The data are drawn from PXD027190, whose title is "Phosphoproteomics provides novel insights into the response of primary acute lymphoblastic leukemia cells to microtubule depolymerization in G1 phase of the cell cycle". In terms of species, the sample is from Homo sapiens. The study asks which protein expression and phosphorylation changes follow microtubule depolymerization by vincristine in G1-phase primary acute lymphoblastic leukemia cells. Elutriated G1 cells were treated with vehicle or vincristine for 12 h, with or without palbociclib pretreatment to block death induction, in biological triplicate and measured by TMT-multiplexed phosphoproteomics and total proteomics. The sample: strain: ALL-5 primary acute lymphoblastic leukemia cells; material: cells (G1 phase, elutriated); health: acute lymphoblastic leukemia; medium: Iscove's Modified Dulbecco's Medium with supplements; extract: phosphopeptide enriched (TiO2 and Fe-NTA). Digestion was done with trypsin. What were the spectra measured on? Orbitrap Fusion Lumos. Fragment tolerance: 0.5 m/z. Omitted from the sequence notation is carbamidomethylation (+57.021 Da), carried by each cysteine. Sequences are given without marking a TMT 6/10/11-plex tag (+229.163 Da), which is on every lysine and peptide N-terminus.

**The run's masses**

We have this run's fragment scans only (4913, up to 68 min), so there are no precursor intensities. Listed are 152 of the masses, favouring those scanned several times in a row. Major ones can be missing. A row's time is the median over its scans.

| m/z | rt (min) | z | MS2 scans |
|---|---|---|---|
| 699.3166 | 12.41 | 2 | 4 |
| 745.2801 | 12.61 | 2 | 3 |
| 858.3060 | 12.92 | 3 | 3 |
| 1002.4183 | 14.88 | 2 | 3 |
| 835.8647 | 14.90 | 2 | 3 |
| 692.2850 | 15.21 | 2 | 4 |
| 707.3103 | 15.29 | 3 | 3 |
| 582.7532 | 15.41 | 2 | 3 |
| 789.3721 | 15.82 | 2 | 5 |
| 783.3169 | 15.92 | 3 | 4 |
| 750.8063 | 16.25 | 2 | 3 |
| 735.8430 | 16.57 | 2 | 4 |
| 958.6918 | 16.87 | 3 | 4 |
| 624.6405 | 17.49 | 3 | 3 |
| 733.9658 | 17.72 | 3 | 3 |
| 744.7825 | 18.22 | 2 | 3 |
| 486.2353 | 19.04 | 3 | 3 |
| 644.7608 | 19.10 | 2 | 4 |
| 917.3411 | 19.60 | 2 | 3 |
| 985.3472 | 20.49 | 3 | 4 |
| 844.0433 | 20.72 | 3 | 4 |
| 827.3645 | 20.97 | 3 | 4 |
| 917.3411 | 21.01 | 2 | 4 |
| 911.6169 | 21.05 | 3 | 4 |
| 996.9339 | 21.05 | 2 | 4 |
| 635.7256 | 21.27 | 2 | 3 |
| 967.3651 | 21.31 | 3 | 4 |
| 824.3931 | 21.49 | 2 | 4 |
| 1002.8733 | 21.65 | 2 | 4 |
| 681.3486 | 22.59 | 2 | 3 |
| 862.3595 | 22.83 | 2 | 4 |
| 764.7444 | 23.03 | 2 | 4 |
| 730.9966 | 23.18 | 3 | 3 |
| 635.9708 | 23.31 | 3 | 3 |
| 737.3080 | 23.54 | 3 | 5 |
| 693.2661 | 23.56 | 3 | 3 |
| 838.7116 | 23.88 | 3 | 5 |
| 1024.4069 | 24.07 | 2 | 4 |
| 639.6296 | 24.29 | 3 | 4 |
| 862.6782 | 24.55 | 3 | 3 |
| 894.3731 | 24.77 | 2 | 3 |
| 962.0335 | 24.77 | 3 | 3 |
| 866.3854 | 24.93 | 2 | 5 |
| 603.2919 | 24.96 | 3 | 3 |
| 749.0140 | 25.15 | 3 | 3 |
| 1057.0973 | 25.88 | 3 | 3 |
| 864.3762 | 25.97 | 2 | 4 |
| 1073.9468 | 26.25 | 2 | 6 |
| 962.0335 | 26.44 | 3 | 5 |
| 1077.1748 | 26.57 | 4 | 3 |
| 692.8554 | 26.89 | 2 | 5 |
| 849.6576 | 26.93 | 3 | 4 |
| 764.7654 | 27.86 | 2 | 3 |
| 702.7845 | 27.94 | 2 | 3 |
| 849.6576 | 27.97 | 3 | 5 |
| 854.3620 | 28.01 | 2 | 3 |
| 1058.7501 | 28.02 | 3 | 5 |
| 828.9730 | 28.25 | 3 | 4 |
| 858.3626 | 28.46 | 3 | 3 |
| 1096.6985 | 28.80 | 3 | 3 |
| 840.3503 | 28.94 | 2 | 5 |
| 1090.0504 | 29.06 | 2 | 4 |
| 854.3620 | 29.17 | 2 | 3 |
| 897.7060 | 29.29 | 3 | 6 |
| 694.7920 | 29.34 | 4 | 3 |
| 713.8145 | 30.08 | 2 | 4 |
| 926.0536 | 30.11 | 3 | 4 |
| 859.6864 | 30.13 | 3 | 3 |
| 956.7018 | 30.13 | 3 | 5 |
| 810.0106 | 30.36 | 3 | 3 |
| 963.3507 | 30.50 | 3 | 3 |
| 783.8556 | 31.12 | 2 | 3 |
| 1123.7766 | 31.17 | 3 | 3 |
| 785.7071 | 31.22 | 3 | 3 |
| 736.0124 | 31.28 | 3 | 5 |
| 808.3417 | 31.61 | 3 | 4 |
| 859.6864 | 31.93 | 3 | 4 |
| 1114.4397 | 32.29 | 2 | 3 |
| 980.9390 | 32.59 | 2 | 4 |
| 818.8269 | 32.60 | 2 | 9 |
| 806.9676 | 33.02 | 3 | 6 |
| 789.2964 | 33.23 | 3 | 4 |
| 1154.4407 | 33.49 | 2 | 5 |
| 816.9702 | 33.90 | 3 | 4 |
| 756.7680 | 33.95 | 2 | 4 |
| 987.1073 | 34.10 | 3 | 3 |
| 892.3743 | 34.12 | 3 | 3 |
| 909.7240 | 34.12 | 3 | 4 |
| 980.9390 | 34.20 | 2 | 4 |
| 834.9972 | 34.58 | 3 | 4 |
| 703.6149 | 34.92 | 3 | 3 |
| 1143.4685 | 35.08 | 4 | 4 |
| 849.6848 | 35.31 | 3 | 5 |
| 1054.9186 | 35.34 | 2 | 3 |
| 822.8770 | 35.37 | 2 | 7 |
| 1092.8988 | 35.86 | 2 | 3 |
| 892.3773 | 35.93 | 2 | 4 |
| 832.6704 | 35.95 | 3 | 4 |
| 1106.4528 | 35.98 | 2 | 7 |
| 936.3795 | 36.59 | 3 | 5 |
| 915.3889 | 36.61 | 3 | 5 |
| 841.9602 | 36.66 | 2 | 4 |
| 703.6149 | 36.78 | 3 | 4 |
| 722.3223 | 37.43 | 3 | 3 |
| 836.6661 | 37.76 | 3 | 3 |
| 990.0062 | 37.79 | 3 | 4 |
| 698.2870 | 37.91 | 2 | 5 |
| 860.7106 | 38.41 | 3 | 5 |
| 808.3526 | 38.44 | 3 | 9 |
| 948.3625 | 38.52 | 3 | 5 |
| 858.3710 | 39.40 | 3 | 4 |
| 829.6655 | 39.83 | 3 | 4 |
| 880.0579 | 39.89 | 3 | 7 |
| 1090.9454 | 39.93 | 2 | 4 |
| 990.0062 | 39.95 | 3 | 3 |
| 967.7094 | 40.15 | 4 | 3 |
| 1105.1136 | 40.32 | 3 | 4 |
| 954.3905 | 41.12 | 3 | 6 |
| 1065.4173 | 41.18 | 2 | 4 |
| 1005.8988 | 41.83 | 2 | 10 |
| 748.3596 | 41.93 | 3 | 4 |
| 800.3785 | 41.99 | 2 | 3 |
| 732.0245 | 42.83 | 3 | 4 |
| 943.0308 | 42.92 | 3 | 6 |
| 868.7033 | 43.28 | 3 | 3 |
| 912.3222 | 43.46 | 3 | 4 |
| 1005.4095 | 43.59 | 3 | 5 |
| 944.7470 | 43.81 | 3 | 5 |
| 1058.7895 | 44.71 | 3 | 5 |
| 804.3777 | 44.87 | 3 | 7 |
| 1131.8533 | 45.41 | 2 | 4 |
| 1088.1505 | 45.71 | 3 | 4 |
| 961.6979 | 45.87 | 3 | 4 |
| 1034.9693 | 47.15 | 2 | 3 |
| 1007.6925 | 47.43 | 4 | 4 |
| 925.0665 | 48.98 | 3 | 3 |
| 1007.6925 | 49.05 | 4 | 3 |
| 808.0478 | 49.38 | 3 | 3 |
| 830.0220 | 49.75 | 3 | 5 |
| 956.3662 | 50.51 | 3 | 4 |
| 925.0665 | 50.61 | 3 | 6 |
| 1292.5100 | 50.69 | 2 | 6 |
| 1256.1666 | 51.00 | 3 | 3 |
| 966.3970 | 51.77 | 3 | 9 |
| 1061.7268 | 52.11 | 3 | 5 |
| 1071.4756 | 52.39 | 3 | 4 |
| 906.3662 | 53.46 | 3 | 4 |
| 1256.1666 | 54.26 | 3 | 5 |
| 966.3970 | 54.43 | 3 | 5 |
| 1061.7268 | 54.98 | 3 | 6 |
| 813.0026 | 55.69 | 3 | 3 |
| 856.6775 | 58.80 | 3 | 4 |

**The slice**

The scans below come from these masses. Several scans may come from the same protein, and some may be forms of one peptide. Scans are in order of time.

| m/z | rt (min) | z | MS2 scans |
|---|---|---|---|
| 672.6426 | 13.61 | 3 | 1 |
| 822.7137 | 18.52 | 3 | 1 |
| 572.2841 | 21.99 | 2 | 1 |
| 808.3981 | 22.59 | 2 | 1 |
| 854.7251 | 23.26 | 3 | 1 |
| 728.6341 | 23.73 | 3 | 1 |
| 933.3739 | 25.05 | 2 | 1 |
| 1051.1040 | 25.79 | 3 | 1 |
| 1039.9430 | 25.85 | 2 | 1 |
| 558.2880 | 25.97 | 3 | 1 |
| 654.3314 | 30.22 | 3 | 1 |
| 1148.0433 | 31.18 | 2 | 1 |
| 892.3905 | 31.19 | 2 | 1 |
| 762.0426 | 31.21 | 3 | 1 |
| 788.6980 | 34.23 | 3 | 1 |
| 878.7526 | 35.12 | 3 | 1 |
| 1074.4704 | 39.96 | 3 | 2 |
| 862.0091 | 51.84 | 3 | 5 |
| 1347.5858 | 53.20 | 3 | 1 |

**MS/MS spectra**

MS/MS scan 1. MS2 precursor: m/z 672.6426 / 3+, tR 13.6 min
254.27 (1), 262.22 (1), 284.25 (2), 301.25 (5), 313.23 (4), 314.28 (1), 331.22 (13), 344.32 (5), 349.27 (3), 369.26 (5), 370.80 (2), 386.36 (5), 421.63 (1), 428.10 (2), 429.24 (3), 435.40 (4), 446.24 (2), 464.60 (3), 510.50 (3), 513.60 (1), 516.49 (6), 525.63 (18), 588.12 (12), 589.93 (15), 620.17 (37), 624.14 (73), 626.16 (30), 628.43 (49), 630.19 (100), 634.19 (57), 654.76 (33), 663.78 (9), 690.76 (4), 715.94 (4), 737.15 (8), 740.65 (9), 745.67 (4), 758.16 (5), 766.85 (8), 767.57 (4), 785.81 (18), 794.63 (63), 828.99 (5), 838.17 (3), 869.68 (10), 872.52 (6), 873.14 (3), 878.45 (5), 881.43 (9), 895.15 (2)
Top candidate: RGPAEESSSWRDS[+79.9663]SR (prob. 0.50); RGPAEESSSWRDSS[+79.9663]R (prob. 0.20); RGPAEESS[+79.9663]SWRDSSR (prob. 0.10); RGPAEESSS[+79.9663]WRDSSR (prob. 0.05)
Positional isomers that this scan does not fully resolve.
Peak annotations for the first candidate: 331.22: y3-H3PO4 | 386.36: b1 | 429.24: y3 | 446.24: y4-H3PO4 | 525.63: y9-H3PO4^2+ or y13^3+ | 589.93: y10-H3PO4^2+ | 654.76: y11-H3PO4^2+ | 737.15: b11^2+ | 740.65: b5 | 766.85: y14-H3PO4^2+ | 785.81: b12-H2O^2+ | 794.63: b12^2+ | 828.99: b13-H3PO4^2+ | 869.68: b6 | 872.52: b14-H3PO4^2+

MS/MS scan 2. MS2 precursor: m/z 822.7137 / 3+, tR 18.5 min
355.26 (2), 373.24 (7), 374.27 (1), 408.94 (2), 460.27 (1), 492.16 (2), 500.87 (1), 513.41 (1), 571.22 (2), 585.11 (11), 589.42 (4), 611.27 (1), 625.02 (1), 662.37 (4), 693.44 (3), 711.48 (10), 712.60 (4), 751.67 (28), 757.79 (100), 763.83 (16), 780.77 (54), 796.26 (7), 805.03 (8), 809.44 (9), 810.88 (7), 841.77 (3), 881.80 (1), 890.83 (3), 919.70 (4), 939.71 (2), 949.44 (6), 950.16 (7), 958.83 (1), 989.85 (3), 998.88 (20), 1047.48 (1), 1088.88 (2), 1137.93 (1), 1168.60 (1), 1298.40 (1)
Top candidate: TEEARPSPAPGPGT[+79.9663]PTGT[+79.9663]PTR (prob. 0.90)
Peak annotations: 373.24: y3 | 374.27: y3 isotope | 513.41: y5-H3PO4 | 585.11: b9^2+ | 589.42: b3 | 711.48: y7-H3PO4 | 712.60: y7-H3PO4 isotope | 780.77: b14-H3PO4^2+ | 809.44: y7 | 890.83: y18-H3PO4^2+ | 919.70: b16-H2O^2+ | 949.44: y9-H3PO4 | 998.88: b18-H3PO4^2+

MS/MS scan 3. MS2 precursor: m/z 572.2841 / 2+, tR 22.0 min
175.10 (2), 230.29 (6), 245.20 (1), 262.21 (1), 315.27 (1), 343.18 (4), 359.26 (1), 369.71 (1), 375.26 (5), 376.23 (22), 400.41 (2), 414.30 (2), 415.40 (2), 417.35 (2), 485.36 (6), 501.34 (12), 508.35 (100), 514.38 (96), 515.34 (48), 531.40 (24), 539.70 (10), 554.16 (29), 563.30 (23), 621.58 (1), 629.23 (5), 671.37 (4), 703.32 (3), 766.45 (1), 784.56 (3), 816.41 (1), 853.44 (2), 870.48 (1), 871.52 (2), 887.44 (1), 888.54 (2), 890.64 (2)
Top candidate: LGDSS[+79.9663]LSR (prob. 0.70); LGDS[+79.9663]SLSR (prob. 0.30)
Positional isomers that this scan does not fully resolve.
Peak annotations for the first candidate: 175.10: y1 | 343.18: b1 | 375.26: y3 | 531.40: y5-H3PO4 | 563.30: parent-H2O^2+ | 629.23: y5 | 671.37: b5-H3PO4 | 703.32: y7-H3PO4 | 784.56: b6-H3PO4 | 871.52: b7-H3PO4

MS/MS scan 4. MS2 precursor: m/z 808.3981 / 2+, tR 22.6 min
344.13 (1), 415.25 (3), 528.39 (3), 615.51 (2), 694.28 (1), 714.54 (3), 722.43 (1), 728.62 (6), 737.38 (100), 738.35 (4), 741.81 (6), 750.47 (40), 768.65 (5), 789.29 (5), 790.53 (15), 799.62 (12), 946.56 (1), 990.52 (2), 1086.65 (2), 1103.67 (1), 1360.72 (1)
Top candidate: NALSVTTTS[+79.9663]QER (prob. 0.45); NALSVT[+79.9663]TTSQER (prob. 0.15); NALSVTT[+79.9663]TSQER (prob. 0.15); NALSVTTT[+79.9663]SQER (prob. 0.10)
Positional isomers that this scan does not fully resolve.
Peak annotations for the first candidate: 528.39: b3 | 615.51: b4 | 714.54: b5 | 799.62: parent-H2O^2+ | 990.52: y9-H3PO4 | 1086.65: b9-H3PO4 | 1103.67: y10-H3PO4

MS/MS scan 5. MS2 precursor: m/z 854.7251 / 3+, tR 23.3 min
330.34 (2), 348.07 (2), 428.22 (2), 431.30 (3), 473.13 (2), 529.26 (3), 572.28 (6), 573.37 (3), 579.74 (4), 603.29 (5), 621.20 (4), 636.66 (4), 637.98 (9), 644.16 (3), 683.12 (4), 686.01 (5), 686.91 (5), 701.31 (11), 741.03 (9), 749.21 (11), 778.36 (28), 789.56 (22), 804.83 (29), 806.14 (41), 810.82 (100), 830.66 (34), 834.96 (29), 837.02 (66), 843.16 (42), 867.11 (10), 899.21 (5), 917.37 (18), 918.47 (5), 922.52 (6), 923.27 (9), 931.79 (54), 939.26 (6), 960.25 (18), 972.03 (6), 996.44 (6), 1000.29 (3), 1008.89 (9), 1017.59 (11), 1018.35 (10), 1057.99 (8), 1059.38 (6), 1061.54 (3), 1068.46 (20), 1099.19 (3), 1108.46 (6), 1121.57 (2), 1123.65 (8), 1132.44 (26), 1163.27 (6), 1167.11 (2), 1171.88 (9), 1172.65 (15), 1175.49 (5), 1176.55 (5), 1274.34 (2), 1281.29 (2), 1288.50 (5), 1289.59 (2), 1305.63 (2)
Top candidate: NEVNGTSEDIKSEGDTQS[+79.9663]N (prob. 0.85); NEVNGTSEDIKSEGDT[+79.9663]QSN (prob. 0.10)
Positional isomers that this scan does not fully resolve.
Peak annotations for the first candidate: 330.34: y3-H3PO4 | 428.22: y3 | 431.30: y4-H3PO4 | 529.26: y4 | 603.29: y6-H3PO4 | 637.98: y9^2+ | 644.16: y5 | 701.31: y6 | 830.66: y7 | 867.11: b12^2+ | 917.37: y8 | 918.47: y8 isotope | 931.79: b13^2+ or b7 | 939.26: y15^2+ | 960.25: b14^2+ | 1008.89: b15-H2O^2+ | 1017.59: b15^2+ | 1068.46: b16^2+ | 1132.44: b17^2+

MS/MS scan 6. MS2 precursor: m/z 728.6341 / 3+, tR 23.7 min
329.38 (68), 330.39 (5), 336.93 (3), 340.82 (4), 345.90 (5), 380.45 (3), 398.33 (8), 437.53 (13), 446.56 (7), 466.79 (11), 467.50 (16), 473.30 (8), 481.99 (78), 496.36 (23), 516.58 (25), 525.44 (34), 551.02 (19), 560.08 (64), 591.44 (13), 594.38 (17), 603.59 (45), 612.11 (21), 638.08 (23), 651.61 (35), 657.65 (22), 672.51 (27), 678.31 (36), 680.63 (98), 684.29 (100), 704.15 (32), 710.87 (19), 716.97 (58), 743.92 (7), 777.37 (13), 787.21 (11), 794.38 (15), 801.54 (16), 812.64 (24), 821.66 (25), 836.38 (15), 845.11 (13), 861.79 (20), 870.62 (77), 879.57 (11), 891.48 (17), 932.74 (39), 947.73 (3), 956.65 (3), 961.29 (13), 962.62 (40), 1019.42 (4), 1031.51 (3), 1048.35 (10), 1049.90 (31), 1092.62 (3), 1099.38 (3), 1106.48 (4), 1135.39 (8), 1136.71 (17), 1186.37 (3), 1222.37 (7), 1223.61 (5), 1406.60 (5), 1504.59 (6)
Top candidate: METVSNASSSS[+79.9663]NPSS[+79.9663]PGR (prob. 0.80); METVSNASSS[+79.9663]SNPSS[+79.9663]PGR (prob. 0.10); METVSNASSSS[+79.9663]NPS[+79.9663]SPGR (prob. 0.05)
Positional isomers that this scan does not fully resolve.
Peak annotations for the first candidate: 329.38: y3 | 340.82: y6^2+ | 345.90: b4^2+ | 398.33: y4-H3PO4 | 446.56: b6^2+ | 496.36: y4 | 560.08: b9-H2O^2+ | 591.44: b3 | 603.59: b10-H2O^2+ | 612.11: y11^2+ | 672.51: b4-H2O | 680.63: y6 | 704.15: b12-H3PO4^2+ or y13^2+ | 743.92: b12-H2O^2+ | 777.37: y7-NH3 or b5 | 794.38: y7 | 801.54: b13^2+ | 845.11: b14^2+ | 879.57: b15-H3PO4^2+ | 891.48: b6 | 956.65: b17-H3PO4^2+ | 962.62: b7 | 1031.51: y9-NH3 | 1136.71: b9

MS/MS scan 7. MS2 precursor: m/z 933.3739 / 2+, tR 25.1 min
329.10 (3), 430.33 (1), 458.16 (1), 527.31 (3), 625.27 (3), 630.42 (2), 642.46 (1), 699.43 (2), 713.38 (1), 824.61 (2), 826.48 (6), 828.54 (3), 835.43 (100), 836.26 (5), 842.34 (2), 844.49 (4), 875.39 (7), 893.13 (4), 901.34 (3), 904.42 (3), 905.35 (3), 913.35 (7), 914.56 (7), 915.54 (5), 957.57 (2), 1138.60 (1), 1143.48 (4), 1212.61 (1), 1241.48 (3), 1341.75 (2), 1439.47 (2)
Top candidate: AESIS[+79.9663]EEADS[+79.9663]EPGR (prob. 0.85); other (prob. 0.15)
Peak annotations: 329.10: y3 | 430.33: b2 | 458.16: y4 | 527.31: y5-H3PO4 | 625.27: y5 | 630.42: b4 | 642.46: y6-H3PO4 | 699.43: b5-H3PO4 | 713.38: y7-H3PO4 | 828.54: b6-H3PO4 | 842.34: y8-H3PO4 | 957.57: b7-H3PO4 | 1143.48: b9-H3PO4 | 1241.48: b9 | 1439.47: b11-H3PO4

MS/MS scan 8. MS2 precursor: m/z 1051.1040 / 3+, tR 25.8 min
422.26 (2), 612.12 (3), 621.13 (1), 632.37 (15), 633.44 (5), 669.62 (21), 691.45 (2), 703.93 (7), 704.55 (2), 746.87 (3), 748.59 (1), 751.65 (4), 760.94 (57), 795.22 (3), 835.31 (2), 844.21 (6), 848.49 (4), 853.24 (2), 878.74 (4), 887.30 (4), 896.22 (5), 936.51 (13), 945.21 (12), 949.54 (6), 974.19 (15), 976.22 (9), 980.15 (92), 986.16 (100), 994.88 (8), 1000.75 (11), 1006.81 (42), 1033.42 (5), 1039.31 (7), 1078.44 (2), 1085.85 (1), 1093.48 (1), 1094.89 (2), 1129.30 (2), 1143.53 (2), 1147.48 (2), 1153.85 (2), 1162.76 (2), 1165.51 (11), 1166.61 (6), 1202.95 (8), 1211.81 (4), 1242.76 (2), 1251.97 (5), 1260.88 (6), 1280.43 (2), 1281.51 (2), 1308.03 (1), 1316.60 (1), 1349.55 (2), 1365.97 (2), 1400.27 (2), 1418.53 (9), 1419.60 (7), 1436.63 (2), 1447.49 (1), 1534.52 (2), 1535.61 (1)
Top candidate: SSSSLGSGSSRDS[+79.9663]ISS[+79.9663]DSETSEPLSCR (prob. 0.45); SSSSLGSGS[+79.9663]SRDSISS[+79.9663]DSETSEPLSCR (prob. 0.15); SSSSLGSGSS[+79.9663]RDSISS[+79.9663]DSETSEPLSCR (prob. 0.10); SSSSLGSGSSRDS[+79.9663]IS[+79.9663]SDSETSEPLSCR (prob. 0.05); other (prob. 0.25)
Positional isomers that this scan does not fully resolve.
Peak annotations for the first candidate: 612.12: b11^2+ | 632.37: y5 | 633.44: y5 isotope | 669.62: b12^2+ | 691.45: b5 | 703.93: b13-H3PO4^2+ | 835.31: b7 | 848.49: y7 | 887.30: b16-H3PO4^2+ | 936.51: b16^2+ | 945.21: b17-H3PO4^2+ | 949.54: y8 | 1165.51: y10 | 1166.61: y10 isotope | 1202.95: y21^2+ | 1211.81: b22-H3PO4^2+ | 1280.43: y11 | 1281.51: y11 isotope | 1349.55: y12-H3PO4 | 1400.27: b25-H2O^2+ | 1418.53: y26^2+ | 1436.63: y13-H3PO4

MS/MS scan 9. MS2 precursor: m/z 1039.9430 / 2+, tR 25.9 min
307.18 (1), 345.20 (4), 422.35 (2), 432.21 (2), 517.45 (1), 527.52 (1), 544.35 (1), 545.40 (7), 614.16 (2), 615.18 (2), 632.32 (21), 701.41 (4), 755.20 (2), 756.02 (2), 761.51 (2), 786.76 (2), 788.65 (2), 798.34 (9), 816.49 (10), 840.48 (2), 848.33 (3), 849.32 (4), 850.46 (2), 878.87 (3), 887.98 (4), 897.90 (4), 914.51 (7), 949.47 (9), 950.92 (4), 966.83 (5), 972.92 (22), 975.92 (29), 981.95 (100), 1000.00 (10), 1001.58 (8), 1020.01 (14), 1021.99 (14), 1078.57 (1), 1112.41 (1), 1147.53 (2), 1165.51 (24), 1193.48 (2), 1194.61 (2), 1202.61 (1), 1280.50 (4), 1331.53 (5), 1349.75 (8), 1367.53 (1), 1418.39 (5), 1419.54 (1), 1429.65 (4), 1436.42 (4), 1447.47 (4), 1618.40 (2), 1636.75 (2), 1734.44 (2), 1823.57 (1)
Top candidate: DSIS[+79.9663]SDSETSEPLSCR (prob. 0.95)
Peak annotations: 345.20: b1 | 432.21: b2 | 545.40: b3 | 632.32: y5 | 701.41: b5-H3PO4 | 816.49: b6-H3PO4 | 848.33: y7 | 914.51: b6 | 949.47: y8 | 1001.58: b7 | 1112.41: b8-H2O | 1147.53: y10-H2O | 1165.51: y10 | 1280.50: y11 | 1429.65: b11-H2O | 1447.47: b11 | 1636.75: y15-H3PO4

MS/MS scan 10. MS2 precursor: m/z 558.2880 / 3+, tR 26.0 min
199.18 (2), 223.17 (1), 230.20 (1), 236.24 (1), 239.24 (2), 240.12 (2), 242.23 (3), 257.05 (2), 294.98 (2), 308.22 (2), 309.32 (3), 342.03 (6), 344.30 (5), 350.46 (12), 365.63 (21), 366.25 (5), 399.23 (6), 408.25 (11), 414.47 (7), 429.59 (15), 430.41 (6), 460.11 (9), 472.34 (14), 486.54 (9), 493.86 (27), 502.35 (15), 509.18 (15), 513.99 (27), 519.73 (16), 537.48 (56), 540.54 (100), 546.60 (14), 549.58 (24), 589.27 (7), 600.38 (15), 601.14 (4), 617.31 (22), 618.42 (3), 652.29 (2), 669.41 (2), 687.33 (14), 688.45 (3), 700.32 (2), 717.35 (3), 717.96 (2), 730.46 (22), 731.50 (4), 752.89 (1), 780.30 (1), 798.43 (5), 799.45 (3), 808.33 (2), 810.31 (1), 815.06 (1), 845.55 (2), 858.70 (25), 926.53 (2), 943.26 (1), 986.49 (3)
Top candidate: AANMLQQSGS[+79.9663]K (prob. 0.99)
Peak annotations: 365.63: b5^2+ | 399.23: y5-H2O^2+ | 408.25: y5^2+ | 472.34: y6^2+ | 486.54: b3 | 493.86: b7^2+ | 502.35: y3-H3PO4 | 537.48: b8^2+ | 617.31: b4 | 618.42: b4 isotope | 687.33: y4 | 688.45: y4 isotope | 717.35: y5-H3PO4 | 730.46: b5 | 731.50: b5 isotope | 798.43: y5-NH3 | 799.45: y5-NH3 isotope | 845.55: y6-H3PO4 | 858.70: b6 | 986.49: b7

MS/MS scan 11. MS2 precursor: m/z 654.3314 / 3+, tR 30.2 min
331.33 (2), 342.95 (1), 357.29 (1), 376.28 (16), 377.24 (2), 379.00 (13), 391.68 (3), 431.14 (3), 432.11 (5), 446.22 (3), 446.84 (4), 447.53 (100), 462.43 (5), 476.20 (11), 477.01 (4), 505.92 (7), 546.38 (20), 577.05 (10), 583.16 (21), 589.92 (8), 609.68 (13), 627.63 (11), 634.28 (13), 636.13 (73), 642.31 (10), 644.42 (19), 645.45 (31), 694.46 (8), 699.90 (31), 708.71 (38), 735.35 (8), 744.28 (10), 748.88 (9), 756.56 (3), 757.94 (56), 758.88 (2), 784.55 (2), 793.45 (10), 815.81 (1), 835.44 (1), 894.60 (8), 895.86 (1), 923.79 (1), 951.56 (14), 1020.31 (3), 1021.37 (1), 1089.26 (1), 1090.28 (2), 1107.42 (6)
Top candidate: TPTSS[+79.9663]PASS[+79.9663]PLVAK (prob. 0.60); TPTS[+79.9663]SPASS[+79.9663]PLVAK (prob. 0.20); TPT[+79.9663]SSPASS[+79.9663]PLVAK (prob. 0.10)
Positional isomers that this scan does not fully resolve.
Peak annotations for the first candidate: 331.33: b1 | 376.28: y1 | 377.24: y1 isotope | 379.00: y5^2+ | 447.53: y2 | 462.43: y6^2+ | 476.20: b7^2+ | 505.92: y7^2+ | 546.38: y3 | 589.92: y9^2+ | 708.71: b11^2+ | 744.28: b13-H3PO4^2+ | 748.88: b12-H2O^2+ | 756.56: y5 | 757.94: b12^2+ | 784.55: b13-H2O^2+ | 793.45: b13^2+ | 951.56: b7 | 1107.42: b9-H3PO4

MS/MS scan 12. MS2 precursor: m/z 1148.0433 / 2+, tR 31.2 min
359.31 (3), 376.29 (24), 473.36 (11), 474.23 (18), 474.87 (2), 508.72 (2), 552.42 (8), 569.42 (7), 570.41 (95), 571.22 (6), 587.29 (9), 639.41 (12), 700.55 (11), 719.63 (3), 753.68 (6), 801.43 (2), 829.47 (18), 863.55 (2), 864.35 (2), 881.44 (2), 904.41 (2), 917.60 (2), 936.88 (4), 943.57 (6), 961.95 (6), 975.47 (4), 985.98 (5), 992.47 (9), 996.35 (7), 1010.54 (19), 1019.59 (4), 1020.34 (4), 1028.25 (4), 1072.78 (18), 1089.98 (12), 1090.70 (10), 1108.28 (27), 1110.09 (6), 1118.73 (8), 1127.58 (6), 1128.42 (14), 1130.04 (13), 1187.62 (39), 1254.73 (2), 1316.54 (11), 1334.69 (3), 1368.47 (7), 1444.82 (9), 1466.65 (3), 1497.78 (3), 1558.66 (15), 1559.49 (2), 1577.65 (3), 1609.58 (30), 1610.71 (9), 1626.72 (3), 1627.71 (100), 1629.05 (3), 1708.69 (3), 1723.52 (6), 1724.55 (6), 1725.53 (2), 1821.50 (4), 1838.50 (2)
Top candidate: EDILENEDEQNS[+79.9663]PPK (prob. 0.99)
Peak annotations: 376.29: y1 | 473.36: y2 | 474.23: b2 | 552.42: y3-H2O | 569.42: b3-H2O | 570.41: y3 | 571.22: y3 isotope | 587.29: b3 | 639.41: y4-H3PO4 | 700.55: b4 | 801.43: a5 | 829.47: b5 | 881.44: y6-H3PO4 | 943.57: b6 | 1010.54: y7-H3PO4 | 1187.62: b8 | 1254.73: y9-H3PO4 | 1316.54: b9 | 1334.69: y9-H2O | 1444.82: b10 | 1466.65: y10 | 1497.78: y11-H3PO4 | 1558.66: b11 | 1559.49: b11 isotope | 1577.65: y11-H2O | 1627.71: b12-H3PO4

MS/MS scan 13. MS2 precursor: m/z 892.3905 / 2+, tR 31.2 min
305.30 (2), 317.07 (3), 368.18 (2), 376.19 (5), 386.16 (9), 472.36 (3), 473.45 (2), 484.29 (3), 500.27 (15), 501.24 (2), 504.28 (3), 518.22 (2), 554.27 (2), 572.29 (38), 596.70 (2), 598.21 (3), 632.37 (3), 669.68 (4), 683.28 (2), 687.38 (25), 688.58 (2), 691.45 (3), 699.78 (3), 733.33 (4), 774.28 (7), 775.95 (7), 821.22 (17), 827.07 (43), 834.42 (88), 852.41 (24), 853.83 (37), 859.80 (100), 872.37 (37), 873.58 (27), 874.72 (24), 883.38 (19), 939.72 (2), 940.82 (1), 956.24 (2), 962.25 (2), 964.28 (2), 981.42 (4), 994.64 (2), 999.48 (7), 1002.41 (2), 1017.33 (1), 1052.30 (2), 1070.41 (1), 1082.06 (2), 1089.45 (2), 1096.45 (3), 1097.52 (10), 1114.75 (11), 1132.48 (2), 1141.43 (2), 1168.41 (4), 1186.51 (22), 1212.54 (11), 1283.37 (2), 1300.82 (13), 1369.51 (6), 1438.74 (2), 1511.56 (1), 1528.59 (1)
Top candidate: SS[+79.9663]NPSISDDSYFR (prob. 0.95)
Peak annotations: 386.16: b2-H3PO4 | 484.29: b2 | 500.27: b3-H3PO4 | 501.24: b3-H3PO4 isotope | 572.29: y4 | 598.21: b3 | 687.38: y5 | 688.58: y5 isotope | 872.37: y7-NH3 | 883.38: parent-H2O^2+ | 999.48: b8-H3PO4 | 1002.41: y8 | 1089.45: y9 | 1097.52: b8 | 1114.75: b9-H3PO4 | 1186.51: y10 | 1212.54: b9 | 1369.51: y12-H3PO4

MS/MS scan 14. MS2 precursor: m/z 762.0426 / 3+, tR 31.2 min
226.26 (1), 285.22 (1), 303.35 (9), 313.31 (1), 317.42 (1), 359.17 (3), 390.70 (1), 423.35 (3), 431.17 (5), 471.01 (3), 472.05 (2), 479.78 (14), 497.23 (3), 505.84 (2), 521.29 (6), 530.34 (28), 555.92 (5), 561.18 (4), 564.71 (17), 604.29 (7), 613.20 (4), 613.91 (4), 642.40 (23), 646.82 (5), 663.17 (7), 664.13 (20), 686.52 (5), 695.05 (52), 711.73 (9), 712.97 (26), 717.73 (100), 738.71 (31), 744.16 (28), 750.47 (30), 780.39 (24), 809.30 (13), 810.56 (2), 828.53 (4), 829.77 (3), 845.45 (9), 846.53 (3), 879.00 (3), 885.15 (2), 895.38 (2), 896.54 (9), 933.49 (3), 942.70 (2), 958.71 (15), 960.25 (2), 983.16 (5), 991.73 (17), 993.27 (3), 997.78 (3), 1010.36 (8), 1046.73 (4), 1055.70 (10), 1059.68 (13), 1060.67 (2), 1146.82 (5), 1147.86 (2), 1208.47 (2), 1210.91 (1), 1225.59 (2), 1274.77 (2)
Top candidate: SSSLIQLTSQNSS[+79.9663]PNQQR (prob. 0.98)
Peak annotations: 303.35: y2 | 431.17: y3 | 479.78: b7^2+ | 530.34: b8^2+ | 564.71: y10-H3PO4^2+ or b9-H2O^2+ | 613.20: y10^2+ | 642.40: y5 | 664.13: y11^2+ | 695.05: b11^2+ | 717.73: b5 | 738.71: b12^2+ | 809.30: y6 | 828.53: b6-NH3 | 845.45: b6 | 846.53: b6 isotope | 896.54: y7 | 958.71: b7 | 991.73: b16^2+ | 1010.36: y8 | 1046.73: b17-H2O^2+ | 1055.70: b17^2+ | 1059.68: b8 | 1060.67: b8 isotope | 1146.82: b9 | 1147.86: b9 isotope | 1225.59: y10 | 1274.77: b10

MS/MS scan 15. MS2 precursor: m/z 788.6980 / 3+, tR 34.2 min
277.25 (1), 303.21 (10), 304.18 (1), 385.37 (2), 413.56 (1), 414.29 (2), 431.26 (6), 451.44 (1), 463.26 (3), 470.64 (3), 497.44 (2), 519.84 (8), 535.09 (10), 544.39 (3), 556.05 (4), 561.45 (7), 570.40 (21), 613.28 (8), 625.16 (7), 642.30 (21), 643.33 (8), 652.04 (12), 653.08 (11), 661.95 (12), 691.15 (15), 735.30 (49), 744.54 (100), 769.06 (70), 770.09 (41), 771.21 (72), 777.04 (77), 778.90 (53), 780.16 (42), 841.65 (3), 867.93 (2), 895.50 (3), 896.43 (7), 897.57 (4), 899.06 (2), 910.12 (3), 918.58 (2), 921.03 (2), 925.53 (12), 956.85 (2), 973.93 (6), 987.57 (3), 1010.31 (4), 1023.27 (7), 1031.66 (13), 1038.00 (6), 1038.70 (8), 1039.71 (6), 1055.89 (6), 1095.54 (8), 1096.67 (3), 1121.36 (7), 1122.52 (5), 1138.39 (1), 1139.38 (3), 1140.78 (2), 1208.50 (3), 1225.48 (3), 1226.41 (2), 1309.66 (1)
Top candidate: S[+79.9663]SSLIQLTSQNSS[+79.9663]PNQQR (prob. 0.30); SSS[+79.9663]LIQLTSQNSS[+79.9663]PNQQR (prob. 0.30); SS[+79.9663]SLIQLTSQNSS[+79.9663]PNQQR (prob. 0.25); S[+79.9663]SSLIQLTSQNS[+79.9663]SPNQQR (prob. 0.05)
Positional isomers that this scan does not fully resolve.
Peak annotations for the first candidate: 303.21: y2 | 431.26: y3 | 613.28: y10^2+ | 642.30: y5 | 643.33: y5 isotope | 735.30: b11^2+ or y13-H3PO4^2+ | 896.43: y7 | 918.58: b15-H3PO4^2+ | 925.53: b6 | 1010.31: y8 | 1031.66: b16^2+ | 1038.70: b7 | 1039.71: b7 isotope | 1095.54: b17^2+ | 1225.48: y10 | 1226.41: y10 isotope

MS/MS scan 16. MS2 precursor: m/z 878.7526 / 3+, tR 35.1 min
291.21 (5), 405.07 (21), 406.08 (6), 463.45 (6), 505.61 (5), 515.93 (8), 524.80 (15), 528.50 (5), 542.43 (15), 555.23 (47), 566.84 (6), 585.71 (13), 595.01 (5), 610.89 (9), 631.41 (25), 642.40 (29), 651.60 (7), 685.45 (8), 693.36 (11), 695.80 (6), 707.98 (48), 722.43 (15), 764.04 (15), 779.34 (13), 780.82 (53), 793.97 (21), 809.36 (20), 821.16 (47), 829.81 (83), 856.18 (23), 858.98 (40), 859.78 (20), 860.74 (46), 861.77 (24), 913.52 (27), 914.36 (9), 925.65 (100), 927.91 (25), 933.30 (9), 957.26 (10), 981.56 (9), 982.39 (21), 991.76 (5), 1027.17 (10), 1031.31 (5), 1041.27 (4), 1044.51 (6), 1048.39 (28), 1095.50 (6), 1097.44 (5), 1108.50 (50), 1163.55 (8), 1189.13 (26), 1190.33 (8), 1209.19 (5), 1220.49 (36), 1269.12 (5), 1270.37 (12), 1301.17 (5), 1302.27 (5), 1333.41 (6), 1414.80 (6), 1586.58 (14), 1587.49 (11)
Top candidate: LCQPQSTGSLLGDPAASS[+79.9663]PPGER (prob. 0.65); LCQPQSTGSLLGDPAAS[+79.9663]SPPGER (prob. 0.30)
Positional isomers that this scan does not fully resolve.
Peak annotations for the first candidate: 405.07: y7^2+ | 524.80: y10^2+ | 555.23: y5 | 610.89: y12^2+ | 631.41: b3 | 707.98: b11^2+ | 722.43: y6 | 793.97: b13^2+ | 809.36: y7 | 856.18: b5 | 913.52: b16^2+ | 933.30: y9-H2O | 957.26: b17^2+ | 991.76: b18-H3PO4^2+ | 1044.51: b7 | 1048.39: y10 | 1097.44: y22-H3PO4^2+ | 1163.55: y11 | 1220.49: y12 | 1333.41: y13 | 1414.80: b11 | 1586.58: b13 | 1587.49: b13 isotope

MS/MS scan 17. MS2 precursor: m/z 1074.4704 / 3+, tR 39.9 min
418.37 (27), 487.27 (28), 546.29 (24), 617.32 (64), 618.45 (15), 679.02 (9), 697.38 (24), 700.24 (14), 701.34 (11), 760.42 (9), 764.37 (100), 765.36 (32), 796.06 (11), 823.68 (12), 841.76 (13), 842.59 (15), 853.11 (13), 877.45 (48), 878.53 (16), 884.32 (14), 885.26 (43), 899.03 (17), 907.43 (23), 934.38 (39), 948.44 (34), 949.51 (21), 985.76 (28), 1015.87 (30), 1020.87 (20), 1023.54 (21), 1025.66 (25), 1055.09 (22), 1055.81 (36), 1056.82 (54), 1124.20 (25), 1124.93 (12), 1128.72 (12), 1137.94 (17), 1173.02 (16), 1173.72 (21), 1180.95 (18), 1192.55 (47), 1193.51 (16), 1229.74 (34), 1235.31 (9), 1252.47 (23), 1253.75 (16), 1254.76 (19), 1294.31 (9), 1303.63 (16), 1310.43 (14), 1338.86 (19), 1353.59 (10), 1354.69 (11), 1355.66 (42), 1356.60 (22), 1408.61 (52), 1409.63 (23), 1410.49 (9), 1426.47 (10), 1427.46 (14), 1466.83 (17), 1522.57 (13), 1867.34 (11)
Top candidate: QEPLGS[+79.9663]DSEGVNCLAYDEAIM[+15.9949]AQQDR (prob. 0.90); QEPLGSDS[+79.9663]EGVNCLAYDEAIM[+15.9949]AQQDR (prob. 0.10)
Positional isomers that this scan does not fully resolve.
Peak annotations for the first candidate: 418.37: y3 | 487.27: b2 | 546.29: y4 | 617.32: y5 | 618.45: y5 isotope | 697.38: b4 | 764.37: y6 | 765.36: y6 isotope | 877.45: y7 | 878.53: y7 isotope | 885.26: b15-H3PO4^2+ | 907.43: y15^2+ | 934.38: b15^2+ | 948.44: y8 | 949.51: y8 isotope | 985.76: y17^2+ | 1015.87: b16^2+ | 1124.20: b19-H3PO4^2+ | 1128.72: b18-H2O^2+ | 1137.94: b18^2+ | 1173.02: b19^2+ | 1192.55: y10 | 1193.51: y10 isotope | 1229.74: b20^2+ | 1252.47: b9 | 1294.31: b21-H2O^2+ | 1338.86: b22^2+ | 1353.59: b23-H3PO4^2+ | 1355.66: y11 | 1356.60: y11 isotope | 1408.61: b11 | 1466.83: b24^2+

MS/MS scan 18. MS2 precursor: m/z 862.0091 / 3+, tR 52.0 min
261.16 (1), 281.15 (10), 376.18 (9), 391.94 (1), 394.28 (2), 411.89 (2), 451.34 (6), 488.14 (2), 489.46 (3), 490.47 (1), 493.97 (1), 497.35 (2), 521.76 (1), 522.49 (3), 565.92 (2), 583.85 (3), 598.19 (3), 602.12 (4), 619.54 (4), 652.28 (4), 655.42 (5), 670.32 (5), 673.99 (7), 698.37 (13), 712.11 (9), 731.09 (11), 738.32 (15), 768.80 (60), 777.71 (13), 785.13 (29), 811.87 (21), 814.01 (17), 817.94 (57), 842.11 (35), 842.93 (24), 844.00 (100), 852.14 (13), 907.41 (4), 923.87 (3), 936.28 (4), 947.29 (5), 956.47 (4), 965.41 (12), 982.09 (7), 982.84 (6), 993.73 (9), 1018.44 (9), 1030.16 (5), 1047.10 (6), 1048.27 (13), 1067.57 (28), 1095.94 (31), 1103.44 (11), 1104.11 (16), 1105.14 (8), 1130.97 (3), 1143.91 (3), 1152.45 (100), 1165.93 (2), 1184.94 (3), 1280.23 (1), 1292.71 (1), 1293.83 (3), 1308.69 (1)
Top candidate: not identified

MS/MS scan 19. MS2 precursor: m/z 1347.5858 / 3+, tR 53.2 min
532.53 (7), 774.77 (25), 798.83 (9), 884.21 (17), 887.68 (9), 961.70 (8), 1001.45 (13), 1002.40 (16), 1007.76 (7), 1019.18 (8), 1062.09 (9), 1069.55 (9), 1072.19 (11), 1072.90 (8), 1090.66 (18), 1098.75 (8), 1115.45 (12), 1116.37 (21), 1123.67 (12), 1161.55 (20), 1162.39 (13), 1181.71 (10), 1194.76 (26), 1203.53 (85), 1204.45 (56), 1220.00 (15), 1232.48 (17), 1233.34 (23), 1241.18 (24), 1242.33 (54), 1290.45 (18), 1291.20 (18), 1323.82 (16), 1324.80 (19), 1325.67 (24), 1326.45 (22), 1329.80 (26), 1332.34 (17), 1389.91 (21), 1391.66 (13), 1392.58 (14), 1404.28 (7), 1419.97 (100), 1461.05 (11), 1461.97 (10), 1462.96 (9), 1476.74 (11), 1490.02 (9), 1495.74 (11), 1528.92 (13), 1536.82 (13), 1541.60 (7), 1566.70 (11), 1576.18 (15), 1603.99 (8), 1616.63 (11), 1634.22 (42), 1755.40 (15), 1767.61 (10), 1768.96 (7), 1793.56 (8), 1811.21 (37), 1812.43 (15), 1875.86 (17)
Top candidate: TQEDEEEISTS[+79.9663]PGVSEFVSDAFDACNLNQEDLR (prob. 0.90)
Peak annotations: 532.53: y4 | 887.68: y7 | 1001.45: y8 | 1007.76: y17^2+ | 1072.19: y18^2+ | 1090.66: b7 | 1115.45: y19^2+ | 1161.55: y9 | 1162.39: y9 isotope | 1203.53: b8 | 1204.45: b8 isotope | 1232.48: y10 | 1242.33: y22^2+ | 1290.45: b9 | 1325.67: y23^2+ | 1391.66: b10 or b24-H3PO4^2+ | 1419.97: y25^2+ | 1528.92: b26-H3PO4^2+ | 1541.60: b11-NH3 | 1634.22: b27^2+ | 1755.40: b29^2+ | 1767.61: y15 | 1793.56: b14-H2O | 1811.21: b30-H2O^2+

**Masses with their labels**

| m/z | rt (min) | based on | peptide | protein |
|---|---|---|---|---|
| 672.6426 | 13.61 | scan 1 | RGPAEESSSWRDS[+79.9663]SR (site uncertain) | EIF3A |
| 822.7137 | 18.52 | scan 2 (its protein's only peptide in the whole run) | TEEARPSPAPGPGT[+79.9663]PTGT[+79.9663]PTR | TBC1D10B (rests on one peptide) |
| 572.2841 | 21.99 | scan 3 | LGDSS[+79.9663]LSR (site uncertain) | EIF3A |
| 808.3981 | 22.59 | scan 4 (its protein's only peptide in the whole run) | NALSVTTTS[+79.9663]QER (site uncertain) | HIVEP2 (rests on one peptide) |
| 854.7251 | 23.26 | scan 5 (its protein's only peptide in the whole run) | NEVNGTSEDIKSEGDTQS[+79.9663]N (site uncertain) | LUC7L3 (rests on one peptide) |
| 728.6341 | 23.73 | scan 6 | METVSNASSSS[+79.9663]NPSS[+79.9663]PGR (site uncertain) | PDS5B |
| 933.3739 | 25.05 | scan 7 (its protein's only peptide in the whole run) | AESIS[+79.9663]EEADS[+79.9663]EPGR | BRWD1 (rests on one peptide) |
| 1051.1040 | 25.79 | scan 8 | SSSSLGSGSSRDS[+79.9663]ISS[+79.9663]DSETSEPLSCR (only a guess) | KDM4A, if the peptide is right |
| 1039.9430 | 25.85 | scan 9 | DSIS[+79.9663]SDSETSEPLSCR | KDM4A |
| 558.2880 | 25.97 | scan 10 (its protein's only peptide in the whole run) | AANMLQQSGS[+79.9663]K | RECQL (rests on one peptide) |
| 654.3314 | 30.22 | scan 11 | TPTSS[+79.9663]PASS[+79.9663]PLVAK (site uncertain) | RRP1B |
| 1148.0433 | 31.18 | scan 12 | EDILENEDEQNS[+79.9663]PPK | PDS5B |
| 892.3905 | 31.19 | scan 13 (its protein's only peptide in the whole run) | SS[+79.9663]NPSISDDSYFR | SUGP2 (rests on one peptide) |
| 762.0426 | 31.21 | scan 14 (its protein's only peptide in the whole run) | SSSLIQLTSQNSS[+79.9663]PNQQR | CPSF4 (rests on one peptide) |
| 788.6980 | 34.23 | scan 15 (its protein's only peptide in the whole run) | S[+79.9663]SSLIQLTSQNSS[+79.9663]PNQQR (site uncertain) | CPSF4 (rests on one peptide) |
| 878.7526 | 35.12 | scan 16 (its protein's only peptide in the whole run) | LCQPQSTGSLLGDPAASS[+79.9663]PPGER (site uncertain) | ELL (rests on one peptide) |
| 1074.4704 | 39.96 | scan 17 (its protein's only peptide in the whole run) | QEPLGS[+79.9663]DSEGVNCLAYDEAIM[+15.9949]AQQDR (site uncertain) | OTUB1 (rests on one peptide) |
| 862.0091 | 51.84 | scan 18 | no label | - |
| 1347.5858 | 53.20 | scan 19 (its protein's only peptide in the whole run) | TQEDEEEISTS[+79.9663]PGVSEFVSDAFDACNLNQEDLR | SYAP1 (rests on one peptide) |

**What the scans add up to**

- Scans 1 and 3: 2 peptides of Eukaryotic translation initiation factor 3 subunit A (EIF3A, Q14152). These scans cover residues 878-885 and 1250-1264 of its 1382 residues.
- Scans 6 and 12: 2 peptides of Sister chromatid cohesion protein PDS5 homolog B (PDS5B, Q9NTI5). These scans cover residues 1152-1169 and 1272-1286 of its 1447 residues.